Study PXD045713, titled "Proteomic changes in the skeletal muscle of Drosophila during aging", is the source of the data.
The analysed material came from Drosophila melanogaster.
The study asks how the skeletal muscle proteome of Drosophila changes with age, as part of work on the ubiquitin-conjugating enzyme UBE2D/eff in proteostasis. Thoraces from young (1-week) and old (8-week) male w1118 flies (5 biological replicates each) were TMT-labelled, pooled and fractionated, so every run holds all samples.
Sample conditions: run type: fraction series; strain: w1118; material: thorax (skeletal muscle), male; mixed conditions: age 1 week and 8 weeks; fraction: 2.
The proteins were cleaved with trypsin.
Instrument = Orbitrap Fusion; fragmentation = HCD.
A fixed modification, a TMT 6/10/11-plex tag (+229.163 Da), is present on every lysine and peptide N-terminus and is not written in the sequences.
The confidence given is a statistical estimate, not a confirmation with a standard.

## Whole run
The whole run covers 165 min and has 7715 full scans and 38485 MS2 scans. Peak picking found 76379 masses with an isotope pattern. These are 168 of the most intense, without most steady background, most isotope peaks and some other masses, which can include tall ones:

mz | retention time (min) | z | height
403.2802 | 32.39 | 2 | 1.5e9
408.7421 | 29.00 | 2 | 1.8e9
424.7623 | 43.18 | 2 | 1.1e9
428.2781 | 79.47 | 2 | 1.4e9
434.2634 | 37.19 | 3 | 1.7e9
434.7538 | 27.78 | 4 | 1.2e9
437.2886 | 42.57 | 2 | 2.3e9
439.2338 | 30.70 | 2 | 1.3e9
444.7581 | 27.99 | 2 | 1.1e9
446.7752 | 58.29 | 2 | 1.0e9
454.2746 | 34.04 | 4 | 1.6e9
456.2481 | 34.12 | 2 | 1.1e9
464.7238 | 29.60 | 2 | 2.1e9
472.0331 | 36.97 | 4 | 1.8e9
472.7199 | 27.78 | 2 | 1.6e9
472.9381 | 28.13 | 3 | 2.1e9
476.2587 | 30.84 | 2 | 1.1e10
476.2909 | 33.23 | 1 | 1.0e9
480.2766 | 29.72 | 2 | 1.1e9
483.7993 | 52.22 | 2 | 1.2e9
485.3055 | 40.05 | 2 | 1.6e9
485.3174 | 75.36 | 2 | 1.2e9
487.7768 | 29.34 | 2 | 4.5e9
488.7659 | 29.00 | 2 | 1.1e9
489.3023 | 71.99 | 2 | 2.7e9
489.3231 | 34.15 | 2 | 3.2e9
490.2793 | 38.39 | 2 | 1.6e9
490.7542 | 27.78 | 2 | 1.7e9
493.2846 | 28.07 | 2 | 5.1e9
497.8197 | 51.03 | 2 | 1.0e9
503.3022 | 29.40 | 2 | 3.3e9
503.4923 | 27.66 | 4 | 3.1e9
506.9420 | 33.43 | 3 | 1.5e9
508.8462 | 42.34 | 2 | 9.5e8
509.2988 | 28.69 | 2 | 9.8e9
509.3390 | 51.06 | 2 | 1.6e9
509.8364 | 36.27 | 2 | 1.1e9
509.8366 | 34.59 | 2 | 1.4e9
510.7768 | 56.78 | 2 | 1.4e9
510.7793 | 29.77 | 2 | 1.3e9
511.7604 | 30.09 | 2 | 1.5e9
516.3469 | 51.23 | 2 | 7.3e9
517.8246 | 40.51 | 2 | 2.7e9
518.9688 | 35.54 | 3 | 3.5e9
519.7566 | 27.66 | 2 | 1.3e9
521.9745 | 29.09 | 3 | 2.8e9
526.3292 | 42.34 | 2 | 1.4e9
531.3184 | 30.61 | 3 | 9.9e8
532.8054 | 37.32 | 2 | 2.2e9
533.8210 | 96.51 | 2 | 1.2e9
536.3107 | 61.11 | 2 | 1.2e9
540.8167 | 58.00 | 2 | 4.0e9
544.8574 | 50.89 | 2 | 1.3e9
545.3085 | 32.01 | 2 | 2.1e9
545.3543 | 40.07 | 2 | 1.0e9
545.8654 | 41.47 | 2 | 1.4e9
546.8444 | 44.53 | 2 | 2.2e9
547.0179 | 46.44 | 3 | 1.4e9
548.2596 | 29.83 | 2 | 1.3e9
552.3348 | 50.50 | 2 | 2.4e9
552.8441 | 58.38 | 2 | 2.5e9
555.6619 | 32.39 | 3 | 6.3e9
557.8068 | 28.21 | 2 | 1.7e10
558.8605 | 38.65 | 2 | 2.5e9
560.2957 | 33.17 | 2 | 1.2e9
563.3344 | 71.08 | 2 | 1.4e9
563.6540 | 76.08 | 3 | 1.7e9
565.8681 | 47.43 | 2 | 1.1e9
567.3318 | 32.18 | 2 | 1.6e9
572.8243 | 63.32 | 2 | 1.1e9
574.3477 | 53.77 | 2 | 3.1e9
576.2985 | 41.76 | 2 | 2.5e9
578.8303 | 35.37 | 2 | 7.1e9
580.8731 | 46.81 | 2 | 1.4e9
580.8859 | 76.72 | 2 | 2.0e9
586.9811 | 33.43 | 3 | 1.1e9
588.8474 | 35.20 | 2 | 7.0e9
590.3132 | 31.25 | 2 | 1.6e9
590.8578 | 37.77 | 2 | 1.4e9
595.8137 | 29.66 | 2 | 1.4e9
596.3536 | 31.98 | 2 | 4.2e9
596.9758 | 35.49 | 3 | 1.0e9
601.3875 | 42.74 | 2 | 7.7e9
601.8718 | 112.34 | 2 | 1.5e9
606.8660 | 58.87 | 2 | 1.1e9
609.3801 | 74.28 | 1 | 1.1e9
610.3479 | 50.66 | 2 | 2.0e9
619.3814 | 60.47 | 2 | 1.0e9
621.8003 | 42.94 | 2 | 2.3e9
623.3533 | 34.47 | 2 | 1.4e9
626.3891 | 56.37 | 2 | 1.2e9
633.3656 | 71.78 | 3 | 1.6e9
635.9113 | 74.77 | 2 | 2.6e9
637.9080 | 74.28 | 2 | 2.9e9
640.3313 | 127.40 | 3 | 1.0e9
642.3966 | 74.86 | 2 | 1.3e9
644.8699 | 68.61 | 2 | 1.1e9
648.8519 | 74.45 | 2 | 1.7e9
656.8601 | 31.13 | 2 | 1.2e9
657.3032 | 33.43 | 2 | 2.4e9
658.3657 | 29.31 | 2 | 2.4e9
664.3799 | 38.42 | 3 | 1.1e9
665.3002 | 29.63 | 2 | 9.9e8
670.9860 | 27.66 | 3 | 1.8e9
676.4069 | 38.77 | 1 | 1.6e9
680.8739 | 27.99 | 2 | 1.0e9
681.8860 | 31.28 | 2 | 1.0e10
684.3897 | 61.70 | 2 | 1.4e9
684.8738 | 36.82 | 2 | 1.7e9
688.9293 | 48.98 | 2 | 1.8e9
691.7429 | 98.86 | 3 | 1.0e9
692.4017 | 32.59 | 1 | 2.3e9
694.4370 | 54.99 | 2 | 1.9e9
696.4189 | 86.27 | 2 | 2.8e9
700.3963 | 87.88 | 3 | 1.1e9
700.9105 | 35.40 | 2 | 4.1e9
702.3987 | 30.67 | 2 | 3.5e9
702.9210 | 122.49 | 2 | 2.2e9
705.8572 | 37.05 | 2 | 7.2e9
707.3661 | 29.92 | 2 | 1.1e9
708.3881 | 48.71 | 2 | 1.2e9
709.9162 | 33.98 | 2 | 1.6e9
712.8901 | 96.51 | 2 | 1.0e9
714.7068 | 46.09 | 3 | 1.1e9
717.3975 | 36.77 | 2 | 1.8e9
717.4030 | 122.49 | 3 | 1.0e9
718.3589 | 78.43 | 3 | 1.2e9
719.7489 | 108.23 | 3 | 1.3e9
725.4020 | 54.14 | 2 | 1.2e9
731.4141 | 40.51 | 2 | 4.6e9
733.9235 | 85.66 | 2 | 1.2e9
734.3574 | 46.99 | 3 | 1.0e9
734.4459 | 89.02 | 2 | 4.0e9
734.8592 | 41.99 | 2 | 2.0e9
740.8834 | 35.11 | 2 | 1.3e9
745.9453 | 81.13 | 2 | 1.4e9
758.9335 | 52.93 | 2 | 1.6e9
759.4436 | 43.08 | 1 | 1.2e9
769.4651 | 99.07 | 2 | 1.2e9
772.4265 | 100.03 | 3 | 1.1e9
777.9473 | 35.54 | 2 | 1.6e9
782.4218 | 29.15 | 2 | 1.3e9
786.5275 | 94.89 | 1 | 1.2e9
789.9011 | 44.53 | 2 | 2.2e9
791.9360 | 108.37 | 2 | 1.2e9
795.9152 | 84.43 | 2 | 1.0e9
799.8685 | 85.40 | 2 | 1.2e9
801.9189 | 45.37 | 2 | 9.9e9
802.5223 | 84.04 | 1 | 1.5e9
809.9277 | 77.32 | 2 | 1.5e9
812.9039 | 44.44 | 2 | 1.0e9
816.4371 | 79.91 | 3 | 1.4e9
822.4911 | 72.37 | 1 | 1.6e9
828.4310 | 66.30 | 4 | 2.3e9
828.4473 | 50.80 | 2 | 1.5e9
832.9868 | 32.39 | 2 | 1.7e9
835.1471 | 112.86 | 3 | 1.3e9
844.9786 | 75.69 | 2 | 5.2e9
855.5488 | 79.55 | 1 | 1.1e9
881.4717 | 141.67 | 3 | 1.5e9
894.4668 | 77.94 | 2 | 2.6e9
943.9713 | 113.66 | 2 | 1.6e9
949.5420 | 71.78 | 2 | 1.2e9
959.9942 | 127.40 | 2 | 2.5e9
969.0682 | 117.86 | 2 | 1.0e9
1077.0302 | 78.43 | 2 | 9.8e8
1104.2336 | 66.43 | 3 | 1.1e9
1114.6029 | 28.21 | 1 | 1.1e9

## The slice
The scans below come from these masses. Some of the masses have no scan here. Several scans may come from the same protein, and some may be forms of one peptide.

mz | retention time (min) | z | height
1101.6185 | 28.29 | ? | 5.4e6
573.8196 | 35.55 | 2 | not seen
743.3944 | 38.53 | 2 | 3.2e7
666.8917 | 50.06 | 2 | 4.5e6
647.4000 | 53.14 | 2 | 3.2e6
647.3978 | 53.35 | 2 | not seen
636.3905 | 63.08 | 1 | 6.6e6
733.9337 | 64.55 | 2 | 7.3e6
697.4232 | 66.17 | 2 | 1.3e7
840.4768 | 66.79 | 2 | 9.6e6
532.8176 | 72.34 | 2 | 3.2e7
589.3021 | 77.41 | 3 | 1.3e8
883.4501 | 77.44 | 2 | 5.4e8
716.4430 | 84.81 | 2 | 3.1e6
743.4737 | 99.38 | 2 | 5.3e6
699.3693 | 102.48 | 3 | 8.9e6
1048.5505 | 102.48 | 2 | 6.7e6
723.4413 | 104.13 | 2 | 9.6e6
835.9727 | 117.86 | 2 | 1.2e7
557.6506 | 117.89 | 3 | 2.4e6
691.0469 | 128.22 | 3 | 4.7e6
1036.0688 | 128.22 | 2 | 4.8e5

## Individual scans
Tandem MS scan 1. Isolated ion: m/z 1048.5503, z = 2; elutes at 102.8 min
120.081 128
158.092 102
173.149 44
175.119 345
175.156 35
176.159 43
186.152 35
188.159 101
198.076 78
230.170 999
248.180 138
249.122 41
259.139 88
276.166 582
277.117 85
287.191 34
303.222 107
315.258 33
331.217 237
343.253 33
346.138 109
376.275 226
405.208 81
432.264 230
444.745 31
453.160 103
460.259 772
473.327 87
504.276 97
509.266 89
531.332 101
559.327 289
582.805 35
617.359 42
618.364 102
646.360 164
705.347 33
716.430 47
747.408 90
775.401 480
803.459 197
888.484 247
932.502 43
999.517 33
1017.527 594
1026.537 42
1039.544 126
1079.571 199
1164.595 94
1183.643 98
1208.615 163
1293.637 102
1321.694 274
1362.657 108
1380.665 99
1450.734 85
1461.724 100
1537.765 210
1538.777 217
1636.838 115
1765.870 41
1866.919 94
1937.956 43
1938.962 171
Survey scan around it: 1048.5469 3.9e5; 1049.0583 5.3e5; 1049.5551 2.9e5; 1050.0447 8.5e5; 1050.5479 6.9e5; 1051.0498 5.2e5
Top hit: TEVSEIEFESVIVETR 99%
Peak labels:
* 120.081 = immonium F
* 158.092 = y1-NH3
* 175.119 = y1
* 230.170 = cleaved tag
* 249.122 = EF-CO internal
* 259.139 = y2-NH3
* 276.166 = y2
* 277.117 = EF internal
* 303.222 = a1
* 331.217 = b1
* 405.208 = y3
* 432.264 = a2
* 460.259 = b2
* 504.276 = y4
* 531.332 = a3
* 559.327 = b3
* 617.359 = y5
* 618.364 = a4
* 646.360 = b4
* 716.430 = y6
* 747.408 = a5
* 775.401 = b5
* 803.459 = y7
* 888.484 = b6
* 932.502 = y8
* 999.517 = b7-H2O
* 1017.527 = b7
* 1039.544 = prec-H2O 2+
* 1079.571 = y9
* 1164.595 = b8
* 1208.615 = y10
* 1293.637 = b9
* 1321.694 = y11
* 1362.657 = b10-H2O
* 1380.665 = b10
* 1450.734 = y12
* 1461.724 = b11-H2O
* 1537.765 = y13
* 1538.777 = y13 13C
* 1636.838 = y14
* 1765.870 = y15

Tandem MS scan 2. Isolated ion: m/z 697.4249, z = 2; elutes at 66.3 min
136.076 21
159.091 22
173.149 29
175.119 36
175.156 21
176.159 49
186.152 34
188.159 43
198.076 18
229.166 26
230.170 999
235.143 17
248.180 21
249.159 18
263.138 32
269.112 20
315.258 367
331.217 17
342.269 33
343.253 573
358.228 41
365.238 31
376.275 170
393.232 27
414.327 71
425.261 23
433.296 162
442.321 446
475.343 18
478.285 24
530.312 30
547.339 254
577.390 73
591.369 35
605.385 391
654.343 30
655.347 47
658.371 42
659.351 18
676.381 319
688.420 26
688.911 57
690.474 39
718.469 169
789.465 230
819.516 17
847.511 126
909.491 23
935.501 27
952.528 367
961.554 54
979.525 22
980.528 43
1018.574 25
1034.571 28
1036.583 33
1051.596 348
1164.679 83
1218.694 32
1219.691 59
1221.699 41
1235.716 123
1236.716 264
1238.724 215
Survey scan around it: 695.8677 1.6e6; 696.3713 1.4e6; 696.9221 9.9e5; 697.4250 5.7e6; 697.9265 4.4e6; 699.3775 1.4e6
Top hit: IVYIENGK 99%
Peak labels:
* 136.076 = immonium Y
* 230.170 = cleaved tag
* 235.143 = VY-CO internal
* 263.138 = VY internal
* 315.258 = a1
* 343.253 = b1
* 376.275 = y1
* 414.327 = a2
* 433.296 = y2
* 442.321 = b2
* 530.312 = y3-NH3
* 547.339 = y3
* 577.390 = a3
* 605.385 = b3
* 658.371 = y4-H2O
* 659.351 = y4-NH3
* 676.381 = y4
* 688.420 = prec-H2O 2+
* 688.911 = prec-NH3 2+
* 690.474 = a4
* 718.469 = b4
* 789.465 = y5
* 819.516 = a5
* 847.511 = b5
* 935.501 = y6-NH3
* 952.528 = y6
* 961.554 = b6
* 1018.574 = b7
* 1034.571 = y7-NH3
* 1051.596 = y7

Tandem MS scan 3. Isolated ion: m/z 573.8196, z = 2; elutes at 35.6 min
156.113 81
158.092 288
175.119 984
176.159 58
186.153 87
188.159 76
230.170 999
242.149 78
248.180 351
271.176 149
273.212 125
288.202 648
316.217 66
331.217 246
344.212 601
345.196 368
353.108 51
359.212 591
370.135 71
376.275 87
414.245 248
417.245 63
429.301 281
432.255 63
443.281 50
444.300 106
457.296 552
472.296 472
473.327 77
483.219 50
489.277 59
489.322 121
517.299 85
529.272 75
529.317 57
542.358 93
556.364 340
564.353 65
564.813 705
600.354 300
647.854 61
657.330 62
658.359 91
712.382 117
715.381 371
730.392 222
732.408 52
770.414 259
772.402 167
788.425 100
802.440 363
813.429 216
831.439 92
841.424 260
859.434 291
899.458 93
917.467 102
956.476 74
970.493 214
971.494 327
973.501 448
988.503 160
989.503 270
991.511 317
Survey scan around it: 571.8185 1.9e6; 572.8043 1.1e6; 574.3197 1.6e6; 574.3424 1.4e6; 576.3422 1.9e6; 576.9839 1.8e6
Top hit: LEQDGSLR 55%; alternatively ELQDGSLR 30%; alternatively other 15%
Peak labels for the first candidate:
* 158.092 = y1-NH3
* 175.119 = y1
* 230.170 = cleaved tag
* 271.176 = y2-NH3
* 288.202 = y2
* 414.245 = y4-H2O
* 432.255 = y4
* 444.300 = a2
* 472.296 = b2
* 529.272 = y5-H2O
* 564.813 = prec-H2O 2+
* 600.354 = b3
* 657.330 = y6-H2O
* 715.381 = b4
* 772.402 = b5
* 831.439 = a6
* 841.424 = b6-H2O
* 859.434 = b6

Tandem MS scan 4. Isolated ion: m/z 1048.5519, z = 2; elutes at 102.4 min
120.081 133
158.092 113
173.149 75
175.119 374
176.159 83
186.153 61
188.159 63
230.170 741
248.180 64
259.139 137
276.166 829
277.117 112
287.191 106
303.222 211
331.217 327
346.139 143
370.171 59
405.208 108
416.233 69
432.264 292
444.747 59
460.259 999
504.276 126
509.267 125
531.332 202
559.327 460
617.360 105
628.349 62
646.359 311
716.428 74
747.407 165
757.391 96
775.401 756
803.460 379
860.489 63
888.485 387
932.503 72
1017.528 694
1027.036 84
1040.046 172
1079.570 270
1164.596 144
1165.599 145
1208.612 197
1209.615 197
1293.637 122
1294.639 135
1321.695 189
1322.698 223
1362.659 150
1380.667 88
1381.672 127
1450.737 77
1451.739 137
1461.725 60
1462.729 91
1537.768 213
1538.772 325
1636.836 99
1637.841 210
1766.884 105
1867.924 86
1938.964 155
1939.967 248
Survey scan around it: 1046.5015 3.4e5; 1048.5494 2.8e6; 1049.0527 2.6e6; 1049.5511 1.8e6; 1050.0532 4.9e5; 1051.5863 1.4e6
Same precursor as scan 1 and at about the same time. Recurring here: that scan's y7, y8, y9, y10, y11, y12, y13 and y14.
Top hit: TEVSEIEFESVIVETR 99%
Peak labels:
* 120.081 = immonium F
* 158.092 = y1-NH3
* 175.119 = y1
* 230.170 = cleaved tag
* 259.139 = y2-NH3
* 276.166 = y2
* 277.117 = EF internal
* 303.222 = a1
* 331.217 = b1
* 405.208 = y3
* 432.264 = a2
* 460.259 = b2
* 504.276 = y4
* 531.332 = a3
* 559.327 = b3
* 617.360 = y5
* 628.349 = b4-H2O
* 646.359 = b4
* 716.428 = y6
* 747.407 = a5
* 757.391 = b5-H2O
* 775.401 = b5
* 803.460 = y7
* 860.489 = a6
* 888.485 = b6
* 932.503 = y8
* 1017.528 = b7
* 1079.570 = y9
* 1164.596 = b8
* 1165.599 = b8 13C
* 1208.612 = y10
* 1209.615 = y10 13C
* 1293.637 = b9
* 1294.639 = b9 13C
* 1321.695 = y11
* 1322.698 = y11 13C
* 1362.659 = b10-H2O
* 1380.667 = b10
* 1381.672 = b10 13C
* 1450.737 = y12
* 1461.725 = b11-H2O
* 1462.729 = b11-H2O 13C
* 1537.768 = y13
* 1538.772 = y13 13C
* 1636.836 = y14

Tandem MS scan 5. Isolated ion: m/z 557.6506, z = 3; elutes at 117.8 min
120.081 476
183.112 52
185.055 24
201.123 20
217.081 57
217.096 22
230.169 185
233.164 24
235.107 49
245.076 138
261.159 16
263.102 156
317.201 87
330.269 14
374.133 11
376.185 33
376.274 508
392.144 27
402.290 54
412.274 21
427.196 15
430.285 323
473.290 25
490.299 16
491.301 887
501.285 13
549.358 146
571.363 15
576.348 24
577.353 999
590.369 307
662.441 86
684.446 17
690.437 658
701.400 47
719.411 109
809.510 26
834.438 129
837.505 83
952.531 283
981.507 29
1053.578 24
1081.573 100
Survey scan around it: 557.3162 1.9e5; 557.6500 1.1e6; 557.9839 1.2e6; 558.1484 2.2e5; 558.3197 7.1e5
Top hit: SLFIFDEVDK 99%
Peak labels:
* 120.081 = immonium F
* 217.081 = DE-CO internal
* 230.169 = cleaved tag
* 233.164 = LF-CO internal
* 235.107 = FD-CO internal
* 245.076 = DE internal
* 261.159 = LF internal
* 263.102 = FD internal
* 317.201 = b1
* 374.133 = FDE-H2O internal
* 376.185 = IFD internal
* 376.274 = y1
* 392.144 = FDE internal
* 402.290 = a2
* 412.274 = b2-H2O
* 430.285 = b2
* 473.290 = y2-H2O
* 491.301 = y2
* 549.358 = a3
* 577.353 = b3
* 590.369 = y3
* 662.441 = a4
* 690.437 = b4
* 701.400 = y4-H2O
* 719.411 = y4
* 809.510 = a5
* 834.438 = y5
* 837.505 = b5
* 952.531 = b6
* 981.507 = y6
* 1053.578 = a7
* 1081.573 = b7

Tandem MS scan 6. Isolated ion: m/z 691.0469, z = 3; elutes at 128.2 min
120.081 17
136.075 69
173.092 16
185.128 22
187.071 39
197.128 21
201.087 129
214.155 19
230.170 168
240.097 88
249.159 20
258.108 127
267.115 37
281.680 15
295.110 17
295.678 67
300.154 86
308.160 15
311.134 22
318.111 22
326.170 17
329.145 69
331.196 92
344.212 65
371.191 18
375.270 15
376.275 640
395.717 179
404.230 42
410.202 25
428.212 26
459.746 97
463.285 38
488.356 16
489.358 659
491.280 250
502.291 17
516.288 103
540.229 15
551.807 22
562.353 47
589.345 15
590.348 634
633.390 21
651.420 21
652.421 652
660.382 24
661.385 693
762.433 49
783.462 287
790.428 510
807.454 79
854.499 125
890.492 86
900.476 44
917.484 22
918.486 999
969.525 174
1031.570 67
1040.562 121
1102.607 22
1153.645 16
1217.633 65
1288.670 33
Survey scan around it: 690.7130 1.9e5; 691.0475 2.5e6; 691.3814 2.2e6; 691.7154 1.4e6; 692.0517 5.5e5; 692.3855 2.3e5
Top hit: NFVAEQIADAMYLK 99%
Peak labels:
* 120.081 = immonium F
* 136.075 = immonium Y
* 173.092 = AE-CO internal
* 185.128 = IA internal
* 187.071 = AD internal
* 201.087 = AE internal
* 230.170 = cleaved tag
* 240.097 = EQ-H2O internal
* 258.108 = EQ internal
* 267.115 = MY-CO internal
* 295.110 = MY internal
* 300.154 = VAE internal
* 311.134 = AEQ-H2O internal
* 318.111 = DAM internal
* 329.145 = AEQ internal
* 344.212 = b1
* 371.191 = EQI internal
* 376.275 = y1
* 428.212 = VAEQ internal
* 463.285 = a2
* 489.358 = y2
* 491.280 = b2
* 562.353 = a3
* 590.348 = b3
* 633.390 = a4
* 652.421 = y3
* 661.385 = b4
* 762.433 = a5
* 783.462 = y4
* 790.428 = b5
* 854.499 = y5
* 890.492 = a6
* 900.476 = b6-H2O
* 918.486 = b6
* 969.525 = y6
* 1031.570 = b7
* 1040.562 = y7
* 1102.607 = b8
* 1153.645 = y8
* 1217.633 = b9
* 1288.670 = b10

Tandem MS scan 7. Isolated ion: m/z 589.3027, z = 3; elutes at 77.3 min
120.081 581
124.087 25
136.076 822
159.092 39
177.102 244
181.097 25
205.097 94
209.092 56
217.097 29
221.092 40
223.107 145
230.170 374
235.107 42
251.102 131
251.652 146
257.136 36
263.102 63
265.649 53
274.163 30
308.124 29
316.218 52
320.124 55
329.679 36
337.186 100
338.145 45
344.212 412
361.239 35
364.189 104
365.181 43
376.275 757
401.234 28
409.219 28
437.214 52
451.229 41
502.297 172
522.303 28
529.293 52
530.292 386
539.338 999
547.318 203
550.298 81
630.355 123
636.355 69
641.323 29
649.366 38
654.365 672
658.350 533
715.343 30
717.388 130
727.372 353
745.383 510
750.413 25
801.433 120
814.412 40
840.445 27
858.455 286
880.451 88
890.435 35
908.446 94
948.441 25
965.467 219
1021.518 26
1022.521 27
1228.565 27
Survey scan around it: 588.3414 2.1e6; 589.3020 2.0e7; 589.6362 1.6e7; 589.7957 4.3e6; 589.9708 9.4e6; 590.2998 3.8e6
Top hit: NWQSYGFDYK 99%
Peak labels:
* 120.081 = immonium F
* 136.076 = immonium Y
* 159.092 = immonium W
* 177.102 = GF-CO internal
* 205.097 = GF internal
* 221.092 = YG internal
* 223.107 = SY-CO internal
* 230.170 = cleaved tag
* 235.107 = FD-CO internal
* 251.102 = SY internal
* 263.102 = FD internal
* 308.124 = SYG internal
* 316.218 = a1
* 320.124 = GFD internal
* 344.212 = b1
* 376.275 = y1
* 502.297 = a2
* 530.292 = b2
* 539.338 = y2
* 630.355 = a3
* 636.355 = y3-H2O
* 641.323 = b3-NH3
* 654.365 = y3
* 658.350 = b3
* 717.388 = a4
* 727.372 = b4-H2O
* 745.383 = b4
* 801.433 = y4
* 840.445 = y5-H2O
* 858.455 = y5
* 880.451 = a5
* 890.435 = b5-H2O
* 908.446 = b5
* 948.441 = b6-NH3
* 965.467 = b6
* 1021.518 = y6
* 1022.521 = y6 13C

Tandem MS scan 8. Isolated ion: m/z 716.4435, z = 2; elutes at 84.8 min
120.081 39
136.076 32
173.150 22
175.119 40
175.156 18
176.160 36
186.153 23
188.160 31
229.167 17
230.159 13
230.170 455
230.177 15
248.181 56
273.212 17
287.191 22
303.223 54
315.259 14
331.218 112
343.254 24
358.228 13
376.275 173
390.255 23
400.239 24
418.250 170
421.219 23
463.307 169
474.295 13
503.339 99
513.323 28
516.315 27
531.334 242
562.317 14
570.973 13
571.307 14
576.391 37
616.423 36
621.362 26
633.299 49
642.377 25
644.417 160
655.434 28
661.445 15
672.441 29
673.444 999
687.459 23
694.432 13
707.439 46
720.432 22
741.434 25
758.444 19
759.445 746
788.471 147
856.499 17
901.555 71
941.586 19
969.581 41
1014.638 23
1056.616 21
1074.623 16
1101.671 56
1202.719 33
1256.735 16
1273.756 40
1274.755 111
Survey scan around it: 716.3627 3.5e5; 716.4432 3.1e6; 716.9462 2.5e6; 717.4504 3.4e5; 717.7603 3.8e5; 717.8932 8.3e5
Top hit: TSLIDPLSK 99%
Peak labels:
* 230.170 = cleaved tag
* 303.223 = a1
* 331.218 = b1
* 376.275 = y1
* 390.255 = a2
* 400.239 = b2-H2O
* 418.250 = b2
* 463.307 = y2
* 503.339 = a3
* 513.323 = b3-H2O
* 531.334 = b3
* 576.391 = y3
* 616.423 = a4
* 644.417 = b4
* 655.434 = y4-H2O
* 673.444 = y4
* 707.439 = prec-H2O 2+
* 741.434 = b5-H2O
* 759.445 = b5
* 788.471 = y5
* 856.499 = b6
* 901.555 = y6
* 941.586 = a7
* 969.581 = b7
* 1014.638 = y7
* 1056.616 = b8
* 1101.671 = y8

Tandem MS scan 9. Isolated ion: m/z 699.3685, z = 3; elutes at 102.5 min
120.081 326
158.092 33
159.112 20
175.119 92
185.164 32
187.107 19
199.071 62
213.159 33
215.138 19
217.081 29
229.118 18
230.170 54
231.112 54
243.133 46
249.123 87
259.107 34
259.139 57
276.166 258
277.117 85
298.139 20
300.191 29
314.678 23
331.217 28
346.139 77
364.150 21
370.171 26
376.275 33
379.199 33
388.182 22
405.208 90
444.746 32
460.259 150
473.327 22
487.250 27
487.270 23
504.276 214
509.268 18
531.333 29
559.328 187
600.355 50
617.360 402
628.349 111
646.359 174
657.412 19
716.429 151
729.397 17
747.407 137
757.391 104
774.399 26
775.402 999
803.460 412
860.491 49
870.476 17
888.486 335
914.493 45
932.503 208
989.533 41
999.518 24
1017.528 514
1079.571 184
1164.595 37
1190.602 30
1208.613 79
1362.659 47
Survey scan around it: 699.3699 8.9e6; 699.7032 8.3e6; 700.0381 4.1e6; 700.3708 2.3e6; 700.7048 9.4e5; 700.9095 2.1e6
Same neutral mass as scan 1, at another charge and at about the same time. Recurring here: that scan's y3, y4, y5, y6, y7, y8, y9 and y10.
Top hit: TEVSEIEFESVIVETR 99%
Peak labels:
* 120.081 = immonium F
* 158.092 = y1-NH3
* 159.112 = VS-CO internal
* 175.119 = y1
* 185.164 = VI-CO internal
* 187.107 = VS internal
* 199.071 = SE-H2O internal
* 213.159 = VI internal
* 215.138 = EI-CO internal
* 217.081 = SE internal
* 229.118 = EV internal
* 230.170 = cleaved tag
* 243.133 = EI internal
* 249.123 = EF-CO internal
* 259.107 = EF-H2O internal
* 259.139 = y2-NH3
* 276.166 = y2
* 277.117 = EF internal
* 300.191 = SVI internal
* 331.217 = b1
* 346.139 = FES-H2O internal
* 364.150 = FES internal
* 388.182 = y3-NH3
* 405.208 = y3
* 460.259 = b2
* 487.250 = y4-NH3
* 504.276 = y4
* 531.333 = a3
* 559.328 = b3
* 617.360 = y5
* 628.349 = b4-H2O
* 646.359 = b4
* 716.429 = y6
* 747.407 = a5
* 757.391 = b5-H2O
* 775.402 = b5
* 803.460 = y7
* 860.491 = a6
* 870.476 = b6-H2O
* 888.486 = b6
* 914.493 = y8-H2O
* 932.503 = y8
* 989.533 = a7
* 999.518 = b7-H2O
* 1017.528 = b7
* 1079.571 = y9
* 1164.595 = b8
* 1190.602 = y10-H2O
* 1208.613 = y10
* 1362.659 = b10-H2O

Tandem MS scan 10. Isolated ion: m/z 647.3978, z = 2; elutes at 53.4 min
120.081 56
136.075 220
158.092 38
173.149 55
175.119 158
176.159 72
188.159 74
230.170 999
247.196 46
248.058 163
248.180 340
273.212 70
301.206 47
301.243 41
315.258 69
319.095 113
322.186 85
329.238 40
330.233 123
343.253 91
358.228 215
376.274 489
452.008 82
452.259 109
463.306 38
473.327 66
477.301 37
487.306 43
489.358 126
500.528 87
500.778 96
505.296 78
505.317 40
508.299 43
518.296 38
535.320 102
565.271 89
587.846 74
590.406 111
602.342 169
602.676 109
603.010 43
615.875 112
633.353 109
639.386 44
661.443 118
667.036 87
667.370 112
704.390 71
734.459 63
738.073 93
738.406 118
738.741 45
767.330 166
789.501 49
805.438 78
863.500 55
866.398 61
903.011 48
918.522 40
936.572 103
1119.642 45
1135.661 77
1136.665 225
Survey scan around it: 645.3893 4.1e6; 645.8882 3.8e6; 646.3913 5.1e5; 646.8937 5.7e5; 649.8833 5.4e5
Top hit: QFQATLK 99%
Peak labels:
* 120.081 = immonium F
* 230.170 = cleaved tag
* 330.233 = a1
* 358.228 = b1
* 376.274 = y1
* 477.301 = a2
* 489.358 = y2
* 505.296 = b2
* 590.406 = y3
* 633.353 = b3
* 661.443 = y4
* 704.390 = b4
* 789.501 = y5
* 805.438 = b5
* 918.522 = b6
* 936.572 = y6

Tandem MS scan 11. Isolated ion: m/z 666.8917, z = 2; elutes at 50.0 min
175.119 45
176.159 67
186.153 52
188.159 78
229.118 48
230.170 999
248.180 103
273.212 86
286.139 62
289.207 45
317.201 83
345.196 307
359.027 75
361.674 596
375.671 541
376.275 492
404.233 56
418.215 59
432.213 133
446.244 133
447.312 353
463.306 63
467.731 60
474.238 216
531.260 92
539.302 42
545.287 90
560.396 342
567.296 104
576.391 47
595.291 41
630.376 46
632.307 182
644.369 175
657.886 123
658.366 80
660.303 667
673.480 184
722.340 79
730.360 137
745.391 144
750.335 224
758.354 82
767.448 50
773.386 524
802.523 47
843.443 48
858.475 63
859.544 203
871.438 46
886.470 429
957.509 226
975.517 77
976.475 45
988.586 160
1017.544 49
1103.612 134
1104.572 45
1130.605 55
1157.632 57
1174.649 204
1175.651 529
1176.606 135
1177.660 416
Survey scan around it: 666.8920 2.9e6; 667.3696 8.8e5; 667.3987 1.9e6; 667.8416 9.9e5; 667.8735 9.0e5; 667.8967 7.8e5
Top hit: DEGEILAK 99%
Peak labels:
* 230.170 = cleaved tag
* 317.201 = a1
* 345.196 = b1
* 376.275 = y1
* 446.244 = a2
* 447.312 = y2
* 474.238 = b2
* 531.260 = b3
* 560.396 = y3
* 632.307 = a4
* 657.886 = prec-H2O 2+
* 660.303 = b4
* 673.480 = y4
* 745.391 = a5
* 773.386 = b5
* 802.523 = y5
* 858.475 = a6
* 859.544 = y6
* 886.470 = b6
* 957.509 = b7
* 988.586 = y7

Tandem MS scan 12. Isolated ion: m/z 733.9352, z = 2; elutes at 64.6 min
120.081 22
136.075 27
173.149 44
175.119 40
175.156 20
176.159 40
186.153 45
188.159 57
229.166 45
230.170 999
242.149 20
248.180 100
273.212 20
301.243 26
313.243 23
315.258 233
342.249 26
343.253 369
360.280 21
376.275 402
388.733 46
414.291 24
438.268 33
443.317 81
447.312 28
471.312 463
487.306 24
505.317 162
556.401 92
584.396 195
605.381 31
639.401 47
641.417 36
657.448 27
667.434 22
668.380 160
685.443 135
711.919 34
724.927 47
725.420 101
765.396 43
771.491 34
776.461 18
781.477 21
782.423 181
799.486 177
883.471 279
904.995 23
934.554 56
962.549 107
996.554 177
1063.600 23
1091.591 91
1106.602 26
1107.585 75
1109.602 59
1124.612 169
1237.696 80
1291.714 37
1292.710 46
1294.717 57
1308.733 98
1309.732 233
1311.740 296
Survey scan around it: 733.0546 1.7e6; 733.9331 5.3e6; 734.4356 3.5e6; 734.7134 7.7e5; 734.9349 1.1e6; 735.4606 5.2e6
Top hit: LQLTNYEK 99%
Peak labels:
* 136.075 = immonium Y
* 230.170 = cleaved tag
* 242.149 = QL internal
* 315.258 = a1
* 343.253 = b1
* 376.275 = y1
* 443.317 = a2
* 471.312 = b2
* 487.306 = y2-H2O
* 505.317 = y2
* 556.401 = a3
* 584.396 = b3
* 657.448 = a4
* 667.434 = b4-H2O
* 668.380 = y3
* 685.443 = b4
* 724.927 = prec-H2O 2+
* 725.420 = prec-NH3 2+
* 765.396 = y4-NH3
* 771.491 = a5
* 781.477 = b5-H2O
* 782.423 = y4
* 799.486 = b5
* 883.471 = y5
* 934.554 = a6
* 962.549 = b6
* 996.554 = y6
* 1063.600 = a7
* 1091.591 = b7
* 1106.602 = y7-H2O
* 1107.585 = y7-NH3
* 1124.612 = y7

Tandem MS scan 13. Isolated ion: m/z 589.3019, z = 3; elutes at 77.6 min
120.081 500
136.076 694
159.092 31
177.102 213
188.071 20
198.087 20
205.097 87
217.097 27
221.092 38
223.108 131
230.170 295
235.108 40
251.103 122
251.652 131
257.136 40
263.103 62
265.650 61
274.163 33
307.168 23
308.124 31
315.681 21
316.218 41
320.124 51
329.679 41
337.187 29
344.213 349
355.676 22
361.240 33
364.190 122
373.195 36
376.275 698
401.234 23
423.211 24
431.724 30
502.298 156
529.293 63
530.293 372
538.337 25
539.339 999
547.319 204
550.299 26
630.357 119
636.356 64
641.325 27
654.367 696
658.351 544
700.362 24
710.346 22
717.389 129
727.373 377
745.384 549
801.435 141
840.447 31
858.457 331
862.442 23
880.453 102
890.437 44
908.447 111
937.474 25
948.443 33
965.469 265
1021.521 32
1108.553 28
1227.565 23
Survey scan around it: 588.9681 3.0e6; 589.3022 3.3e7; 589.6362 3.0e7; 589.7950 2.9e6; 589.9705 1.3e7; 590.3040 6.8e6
Same precursor as scan 7 and at about the same time. The peaks in common include that scan's b5, b6, y1, y2, y3, y4, y5 and y6.
Top hit: NWQSYGFDYK 99%
Peak labels:
* 120.081 = immonium F
* 136.076 = immonium Y
* 159.092 = immonium W
* 177.102 = GF-CO internal
* 205.097 = GF internal
* 221.092 = YG internal
* 223.108 = SY-CO internal
* 230.170 = cleaved tag
* 235.108 = FD-CO internal
* 251.103 = SY internal
* 263.103 = FD internal
* 308.124 = SYG internal
* 316.218 = a1
* 320.124 = GFD internal
* 344.213 = b1
* 376.275 = y1
* 502.298 = a2
* 530.293 = b2
* 539.339 = y2
* 630.357 = a3
* 636.356 = y3-H2O
* 641.325 = b3-NH3
* 654.367 = y3
* 658.351 = b3
* 717.389 = a4
* 727.373 = b4-H2O
* 745.384 = b4
* 801.435 = y4
* 840.447 = y5-H2O
* 858.457 = y5
* 880.453 = a5
* 890.437 = b5-H2O
* 908.447 = b5
* 937.474 = a6
* 948.443 = b6-NH3
* 965.469 = b6
* 1021.521 = y6
* 1108.553 = y7
* 1227.565 = b8

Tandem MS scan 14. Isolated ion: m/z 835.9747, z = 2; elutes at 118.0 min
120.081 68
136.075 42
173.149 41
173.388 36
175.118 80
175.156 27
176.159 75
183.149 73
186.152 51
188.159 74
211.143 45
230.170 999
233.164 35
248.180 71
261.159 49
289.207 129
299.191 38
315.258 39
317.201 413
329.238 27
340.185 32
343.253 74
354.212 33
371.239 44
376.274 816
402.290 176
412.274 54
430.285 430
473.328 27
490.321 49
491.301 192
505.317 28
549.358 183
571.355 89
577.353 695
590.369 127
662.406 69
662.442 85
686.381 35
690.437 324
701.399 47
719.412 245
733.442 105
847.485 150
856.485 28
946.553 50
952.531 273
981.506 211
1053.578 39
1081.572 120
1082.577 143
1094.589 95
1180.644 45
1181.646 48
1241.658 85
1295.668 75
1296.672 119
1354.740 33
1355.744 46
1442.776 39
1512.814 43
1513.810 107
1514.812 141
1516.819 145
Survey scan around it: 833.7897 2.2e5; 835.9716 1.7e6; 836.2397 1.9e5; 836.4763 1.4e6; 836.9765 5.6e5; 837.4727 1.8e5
The same neutral mass as scan 5, at another charge and at about the same time. The peaks in common include that scan's b4, b6, b7, y1, y2, y3, y4 and y6.
Top hit: SLFIFDEVDK 99%
Peak labels:
* 120.081 = immonium F
* 230.170 = cleaved tag
* 233.164 = LF-CO internal
* 261.159 = LF internal
* 289.207 = a1
* 317.201 = b1
* 376.274 = y1
* 402.290 = a2
* 412.274 = b2-H2O
* 430.285 = b2
* 491.301 = y2
* 549.358 = a3
* 577.353 = b3
* 590.369 = y3
* 662.442 = a4
* 690.437 = b4
* 701.399 = y4-H2O
* 719.412 = y4
* 952.531 = b6
* 981.506 = y6
* 1053.578 = a7
* 1081.572 = b7
* 1082.577 = b7 13C
* 1094.589 = y7
* 1180.644 = b8
* 1181.646 = b8 13C
* 1241.658 = y8
* 1295.668 = b9
* 1296.672 = b9 13C
* 1354.740 = y9
* 1355.744 = y9 13C

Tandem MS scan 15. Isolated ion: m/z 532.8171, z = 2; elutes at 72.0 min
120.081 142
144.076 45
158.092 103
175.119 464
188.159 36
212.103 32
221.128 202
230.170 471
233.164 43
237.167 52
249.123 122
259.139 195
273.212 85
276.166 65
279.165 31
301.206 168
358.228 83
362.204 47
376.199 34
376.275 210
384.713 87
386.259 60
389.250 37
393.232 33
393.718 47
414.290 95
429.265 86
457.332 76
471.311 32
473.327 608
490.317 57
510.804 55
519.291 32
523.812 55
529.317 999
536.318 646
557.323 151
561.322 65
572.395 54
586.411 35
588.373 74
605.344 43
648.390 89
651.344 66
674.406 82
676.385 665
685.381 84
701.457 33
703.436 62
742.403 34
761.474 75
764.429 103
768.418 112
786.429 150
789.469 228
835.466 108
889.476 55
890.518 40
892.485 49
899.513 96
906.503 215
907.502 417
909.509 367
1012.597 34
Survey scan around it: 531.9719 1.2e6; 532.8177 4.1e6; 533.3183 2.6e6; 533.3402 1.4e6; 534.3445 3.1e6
Top hit: ALDFITR 99%
Peak labels:
* 120.081 = immonium F
* 158.092 = y1-NH3
* 175.119 = y1
* 230.170 = cleaved tag
* 259.139 = y2-NH3
* 273.212 = a1
* 276.166 = y2
* 301.206 = b1
* 362.204 = FIT internal
* 389.250 = y3
* 414.290 = b2
* 519.291 = y4-NH3
* 523.812 = prec-H2O 2+
* 529.317 = b3
* 536.318 = y4
* 648.390 = a4
* 651.344 = y5
* 676.385 = b4
* 761.474 = a5
* 764.429 = y6
* 789.469 = b5
* 890.518 = b6

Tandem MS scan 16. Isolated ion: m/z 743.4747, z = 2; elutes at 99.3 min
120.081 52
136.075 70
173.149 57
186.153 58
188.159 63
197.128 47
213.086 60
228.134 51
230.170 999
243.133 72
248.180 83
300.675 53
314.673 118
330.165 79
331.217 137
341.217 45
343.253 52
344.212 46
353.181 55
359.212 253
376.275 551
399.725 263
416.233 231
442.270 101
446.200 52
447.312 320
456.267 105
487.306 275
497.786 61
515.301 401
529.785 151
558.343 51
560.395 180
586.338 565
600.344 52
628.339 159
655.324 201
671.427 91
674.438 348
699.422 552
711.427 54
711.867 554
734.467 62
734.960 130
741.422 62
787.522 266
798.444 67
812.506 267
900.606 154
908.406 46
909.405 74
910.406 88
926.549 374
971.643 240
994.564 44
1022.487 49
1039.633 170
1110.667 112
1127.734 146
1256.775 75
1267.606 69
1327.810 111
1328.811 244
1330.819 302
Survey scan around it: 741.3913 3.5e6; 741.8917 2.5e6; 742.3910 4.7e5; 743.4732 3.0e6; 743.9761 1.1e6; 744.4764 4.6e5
Top hit: EGVALLNLAK 99%
Peak labels:
* 228.134 = LN internal
* 230.170 = cleaved tag
* 331.217 = a1
* 341.217 = LLN internal
* 359.212 = b1
* 376.275 = y1
* 416.233 = b2
* 447.312 = y2
* 487.306 = a3
* 515.301 = b3
* 558.343 = a4
* 560.395 = y3
* 586.338 = b4
* 671.427 = a5
* 674.438 = y4
* 699.422 = b5
* 734.467 = prec-H2O 2+
* 734.960 = prec-NH3 2+
* 787.522 = y5
* 812.506 = b6
* 900.606 = y6
* 926.549 = b7
* 971.643 = y7
* 1039.633 = b8
* 1110.667 = b9
* 1127.734 = y9

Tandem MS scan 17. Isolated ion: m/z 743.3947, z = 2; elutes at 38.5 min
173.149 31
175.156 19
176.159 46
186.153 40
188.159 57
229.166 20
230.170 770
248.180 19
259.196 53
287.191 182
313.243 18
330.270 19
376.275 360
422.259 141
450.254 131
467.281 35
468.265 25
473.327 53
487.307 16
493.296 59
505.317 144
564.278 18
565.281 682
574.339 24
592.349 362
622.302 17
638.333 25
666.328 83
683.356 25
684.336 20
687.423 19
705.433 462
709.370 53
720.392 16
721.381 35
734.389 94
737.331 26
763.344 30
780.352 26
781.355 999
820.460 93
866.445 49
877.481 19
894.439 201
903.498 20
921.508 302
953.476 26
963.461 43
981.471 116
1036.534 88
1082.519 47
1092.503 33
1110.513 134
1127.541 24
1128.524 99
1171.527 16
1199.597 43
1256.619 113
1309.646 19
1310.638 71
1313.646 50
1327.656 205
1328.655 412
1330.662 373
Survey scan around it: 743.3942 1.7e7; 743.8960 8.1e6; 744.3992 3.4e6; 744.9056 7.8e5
Top hit: GYDTDISEK 99%
Peak labels:
* 230.170 = cleaved tag
* 259.196 = a1
* 287.191 = b1
* 376.275 = y1
* 422.259 = a2
* 450.254 = b2
* 487.307 = y2-H2O
* 505.317 = y2
* 565.281 = b3
* 574.339 = y3-H2O
* 592.349 = y3
* 638.333 = a4
* 666.328 = b4
* 687.423 = y4-H2O
* 705.433 = y4
* 734.389 = prec-H2O 2+
* 763.344 = b5-H2O
* 781.355 = b5
* 820.460 = y5
* 866.445 = a6
* 894.439 = b6
* 903.498 = y6-H2O
* 921.508 = y6
* 953.476 = a7
* 963.461 = b7-H2O
* 981.471 = b7
* 1036.534 = y7
* 1082.519 = a8
* 1092.503 = b8-H2O
* 1110.513 = b8
* 1199.597 = y8

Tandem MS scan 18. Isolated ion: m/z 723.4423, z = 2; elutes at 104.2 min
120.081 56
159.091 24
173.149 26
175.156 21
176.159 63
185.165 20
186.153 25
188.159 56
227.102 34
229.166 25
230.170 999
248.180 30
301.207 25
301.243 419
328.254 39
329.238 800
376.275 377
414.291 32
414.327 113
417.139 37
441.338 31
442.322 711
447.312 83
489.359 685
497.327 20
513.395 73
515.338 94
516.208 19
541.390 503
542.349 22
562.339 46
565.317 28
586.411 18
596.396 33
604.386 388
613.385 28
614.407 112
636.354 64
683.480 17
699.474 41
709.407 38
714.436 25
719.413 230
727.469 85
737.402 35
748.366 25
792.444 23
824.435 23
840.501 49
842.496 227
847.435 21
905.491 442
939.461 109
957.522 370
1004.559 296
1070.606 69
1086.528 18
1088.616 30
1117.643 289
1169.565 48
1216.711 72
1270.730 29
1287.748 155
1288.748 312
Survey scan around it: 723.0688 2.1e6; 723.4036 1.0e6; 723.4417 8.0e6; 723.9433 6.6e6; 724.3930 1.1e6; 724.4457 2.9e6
Top hit: VIVWDDLK 99%
Peak labels:
* 159.091 = immonium W
* 230.170 = cleaved tag
* 301.243 = a1
* 329.238 = b1
* 376.275 = y1
* 414.327 = a2
* 417.139 = WDD internal
* 442.322 = b2
* 489.359 = y2
* 513.395 = a3
* 516.208 = VWDD internal
* 541.390 = b3
* 604.386 = y3
* 699.474 = a4
* 714.436 = prec-H2O 2+
* 719.413 = y4
* 727.469 = b4
* 842.496 = b5
* 905.491 = y5
* 957.522 = b6
* 1004.559 = y6
* 1070.606 = b7
* 1117.643 = y7

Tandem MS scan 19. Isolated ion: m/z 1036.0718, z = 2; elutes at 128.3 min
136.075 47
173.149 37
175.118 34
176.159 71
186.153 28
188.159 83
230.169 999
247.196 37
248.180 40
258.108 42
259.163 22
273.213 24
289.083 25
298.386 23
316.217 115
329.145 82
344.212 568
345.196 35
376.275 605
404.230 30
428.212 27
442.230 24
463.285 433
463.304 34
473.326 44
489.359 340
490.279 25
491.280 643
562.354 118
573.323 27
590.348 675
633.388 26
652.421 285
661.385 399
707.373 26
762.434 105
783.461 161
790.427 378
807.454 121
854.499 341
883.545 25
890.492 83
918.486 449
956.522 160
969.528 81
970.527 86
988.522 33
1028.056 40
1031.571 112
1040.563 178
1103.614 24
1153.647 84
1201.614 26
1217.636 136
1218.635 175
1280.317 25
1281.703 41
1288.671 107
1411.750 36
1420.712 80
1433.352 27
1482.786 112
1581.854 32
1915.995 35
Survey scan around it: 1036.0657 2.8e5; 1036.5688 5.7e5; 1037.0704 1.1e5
Same neutral mass as scan 6, in a different charge state and at about the same time. The peaks in common include that scan's y1, y2, y3, y4, y5, y6, y7 and y8.
Top hit: NFVAEQIADAMYLK 99%
Peak labels:
* 136.075 = immonium Y
* 230.169 = cleaved tag
* 258.108 = EQ internal
* 316.217 = a1
* 329.145 = AEQ internal
* 344.212 = b1
* 376.275 = y1
* 428.212 = VAEQ internal
* 442.230 = AEQI internal
* 463.285 = a2
* 489.359 = y2
* 491.280 = b2
* 562.354 = a3
* 573.323 = b3-NH3
* 590.348 = b3
* 633.388 = a4
* 652.421 = y3
* 661.385 = b4
* 762.434 = a5
* 783.461 = y4
* 790.427 = b5
* 854.499 = y5
* 890.492 = a6
* 918.486 = b6
* 969.528 = y6
* 970.527 = y6 13C
* 1031.571 = b7
* 1040.563 = y7
* 1153.647 = y8
* 1217.636 = b9
* 1218.635 = b9 13C
* 1281.703 = y9
* 1288.671 = b10

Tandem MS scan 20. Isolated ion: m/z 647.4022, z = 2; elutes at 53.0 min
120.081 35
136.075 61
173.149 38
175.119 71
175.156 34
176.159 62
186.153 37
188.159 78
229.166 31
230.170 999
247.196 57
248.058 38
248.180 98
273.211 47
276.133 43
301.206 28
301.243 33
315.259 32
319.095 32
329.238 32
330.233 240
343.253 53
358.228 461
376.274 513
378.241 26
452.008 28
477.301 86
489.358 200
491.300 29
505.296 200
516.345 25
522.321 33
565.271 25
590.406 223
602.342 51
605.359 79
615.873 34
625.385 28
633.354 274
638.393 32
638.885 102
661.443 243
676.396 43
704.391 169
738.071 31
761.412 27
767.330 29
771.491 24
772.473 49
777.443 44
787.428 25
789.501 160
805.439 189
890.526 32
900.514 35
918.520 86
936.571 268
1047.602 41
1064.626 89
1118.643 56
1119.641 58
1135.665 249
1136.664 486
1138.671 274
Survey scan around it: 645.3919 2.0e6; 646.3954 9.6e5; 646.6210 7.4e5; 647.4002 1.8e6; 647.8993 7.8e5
Same precursor as scan 10 and at about the same time. The peaks in common include that scan's b5, b6, y1, y2, y3, y4, y5 and y6.
Top hit: QFQATLK 99%
Peak labels:
* 120.081 = immonium F
* 230.170 = cleaved tag
* 276.133 = FQ internal
* 330.233 = a1
* 358.228 = b1
* 376.274 = y1
* 477.301 = a2
* 489.358 = y2
* 505.296 = b2
* 590.406 = y3
* 605.359 = a3
* 633.354 = b3
* 638.393 = prec-H2O 2+
* 638.885 = prec-NH3 2+
* 661.443 = y4
* 676.396 = a4
* 704.391 = b4
* 771.491 = y5-H2O
* 772.473 = y5-NH3
* 777.443 = a5
* 787.428 = b5-H2O
* 789.501 = y5
* 805.439 = b5
* 890.526 = a6
* 900.514 = b6-H2O
* 918.520 = b6
* 936.571 = y6

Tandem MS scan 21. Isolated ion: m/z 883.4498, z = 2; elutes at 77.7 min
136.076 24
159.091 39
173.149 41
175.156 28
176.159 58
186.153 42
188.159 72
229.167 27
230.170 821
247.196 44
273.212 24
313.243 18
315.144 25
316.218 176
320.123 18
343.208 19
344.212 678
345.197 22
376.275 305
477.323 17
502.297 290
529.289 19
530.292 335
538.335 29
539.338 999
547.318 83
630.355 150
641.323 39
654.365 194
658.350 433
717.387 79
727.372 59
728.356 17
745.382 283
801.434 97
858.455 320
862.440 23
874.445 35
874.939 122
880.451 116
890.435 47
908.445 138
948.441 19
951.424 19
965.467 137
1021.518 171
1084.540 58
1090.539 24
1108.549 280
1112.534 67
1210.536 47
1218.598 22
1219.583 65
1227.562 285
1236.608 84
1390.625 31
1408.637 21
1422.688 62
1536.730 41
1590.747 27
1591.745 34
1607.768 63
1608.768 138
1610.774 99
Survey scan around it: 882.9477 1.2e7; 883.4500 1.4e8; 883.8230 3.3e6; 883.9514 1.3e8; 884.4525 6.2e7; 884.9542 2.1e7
Same neutral mass as scan 13, at another charge and at about the same time. Shared peaks include that scan's b8, y1, y2, y3, y4, y5, y6 and y7.
Top hit: NWQSYGFDYK 99%
Peak labels:
* 136.076 = immonium Y
* 159.091 = immonium W
* 230.170 = cleaved tag
* 315.144 = WQ internal
* 316.218 = a1
* 320.123 = GFD internal
* 344.212 = b1
* 376.275 = y1
* 502.297 = a2
* 530.292 = b2
* 539.338 = y2
* 630.355 = a3
* 641.323 = b3-NH3
* 654.365 = y3
* 658.350 = b3
* 717.387 = a4
* 727.372 = b4-H2O
* 728.356 = b4-NH3
* 745.382 = b4
* 801.434 = y4
* 858.455 = y5
* 874.445 = prec-H2O 2+
* 874.939 = prec-NH3 2+
* 880.451 = a5
* 890.435 = b5-H2O
* 908.445 = b5
* 948.441 = b6-NH3
* 965.467 = b6
* 1021.518 = y6
* 1084.540 = a7
* 1090.539 = y7-H2O
* 1108.549 = y7
* 1112.534 = b7
* 1210.536 = b8-NH3
* 1218.598 = y8-H2O
* 1219.583 = y8-NH3
* 1227.562 = b8
* 1236.608 = y8
* 1390.625 = b9
* 1422.688 = y9

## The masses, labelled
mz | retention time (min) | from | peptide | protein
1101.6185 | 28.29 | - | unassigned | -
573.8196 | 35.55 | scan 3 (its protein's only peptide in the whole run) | LEQDGSLR (uncertain) | kug, if the peptide is right (rests on one peptide)
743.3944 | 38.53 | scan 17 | GYDTDISEK | Uncharacterized protein, isoform A (Q9VRW2)
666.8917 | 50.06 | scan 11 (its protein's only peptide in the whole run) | DEGEILAK | small monomeric GTPase (Q9VRY2) (rests on one peptide)
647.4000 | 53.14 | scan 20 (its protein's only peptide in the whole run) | QFQATLK | GH08205p (Q9W1N9) (rests on one peptide)
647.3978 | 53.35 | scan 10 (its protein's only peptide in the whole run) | QFQATLK | GH08205p (Q9W1N9) (rests on one peptide)
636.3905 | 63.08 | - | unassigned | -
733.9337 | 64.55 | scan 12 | LQLTNYEK | RE54230p (Q8SXR4)
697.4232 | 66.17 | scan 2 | IVYIENGK | Uncharacterized protein, isoform A (Q9VRW2)
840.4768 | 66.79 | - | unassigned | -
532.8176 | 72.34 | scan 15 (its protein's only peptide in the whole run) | ALDFITR | Tep3 (rests on one peptide)
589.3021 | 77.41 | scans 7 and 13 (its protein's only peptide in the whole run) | NWQSYGFDYK | NP15.6 (rests on one peptide)
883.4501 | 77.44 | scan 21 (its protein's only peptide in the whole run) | NWQSYGFDYK | NP15.6 (rests on one peptide)
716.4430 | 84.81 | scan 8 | TSLIDPLSK | Uncharacterized protein, isoform A (Q9VRW2)
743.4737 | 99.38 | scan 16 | EGVALLNLAK | RE54230p (Q8SXR4)
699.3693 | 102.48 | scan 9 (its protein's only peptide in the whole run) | TEVSEIEFESVIVETR | Akap200 (rests on one peptide)
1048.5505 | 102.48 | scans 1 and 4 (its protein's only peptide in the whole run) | TEVSEIEFESVIVETR | Akap200 (rests on one peptide)
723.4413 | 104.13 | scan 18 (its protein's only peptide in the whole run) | VIVWDDLK | LD32381p (Q9VHJ2) (rests on one peptide)
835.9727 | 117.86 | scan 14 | SLFIFDEVDK | Torsin
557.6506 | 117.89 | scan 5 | SLFIFDEVDK | Torsin
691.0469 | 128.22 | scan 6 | NFVAEQIADAMYLK | Torsin
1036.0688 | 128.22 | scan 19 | NFVAEQIADAMYLK | Torsin

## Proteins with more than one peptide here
- Scans 2, 8 and 17: 3 peptides of Uncharacterized protein, isoform A (Dmel\CG10226, Q9VRW2). These scans cover residues 393-401, 541-549 and 620-627 of its 1320 residues.
- Scans 5, 6, 14 and 19: 2 peptides of Torsin-like protein (Torsin, O77277). These scans cover residues 115-128 and 171-180 of its 340 residues.
- Scans 12 and 16: 2 peptides of RE54230p (Dmel\CG30339, Q8SXR4). These scans cover residues 116-123 and 205-214 of its 308 residues.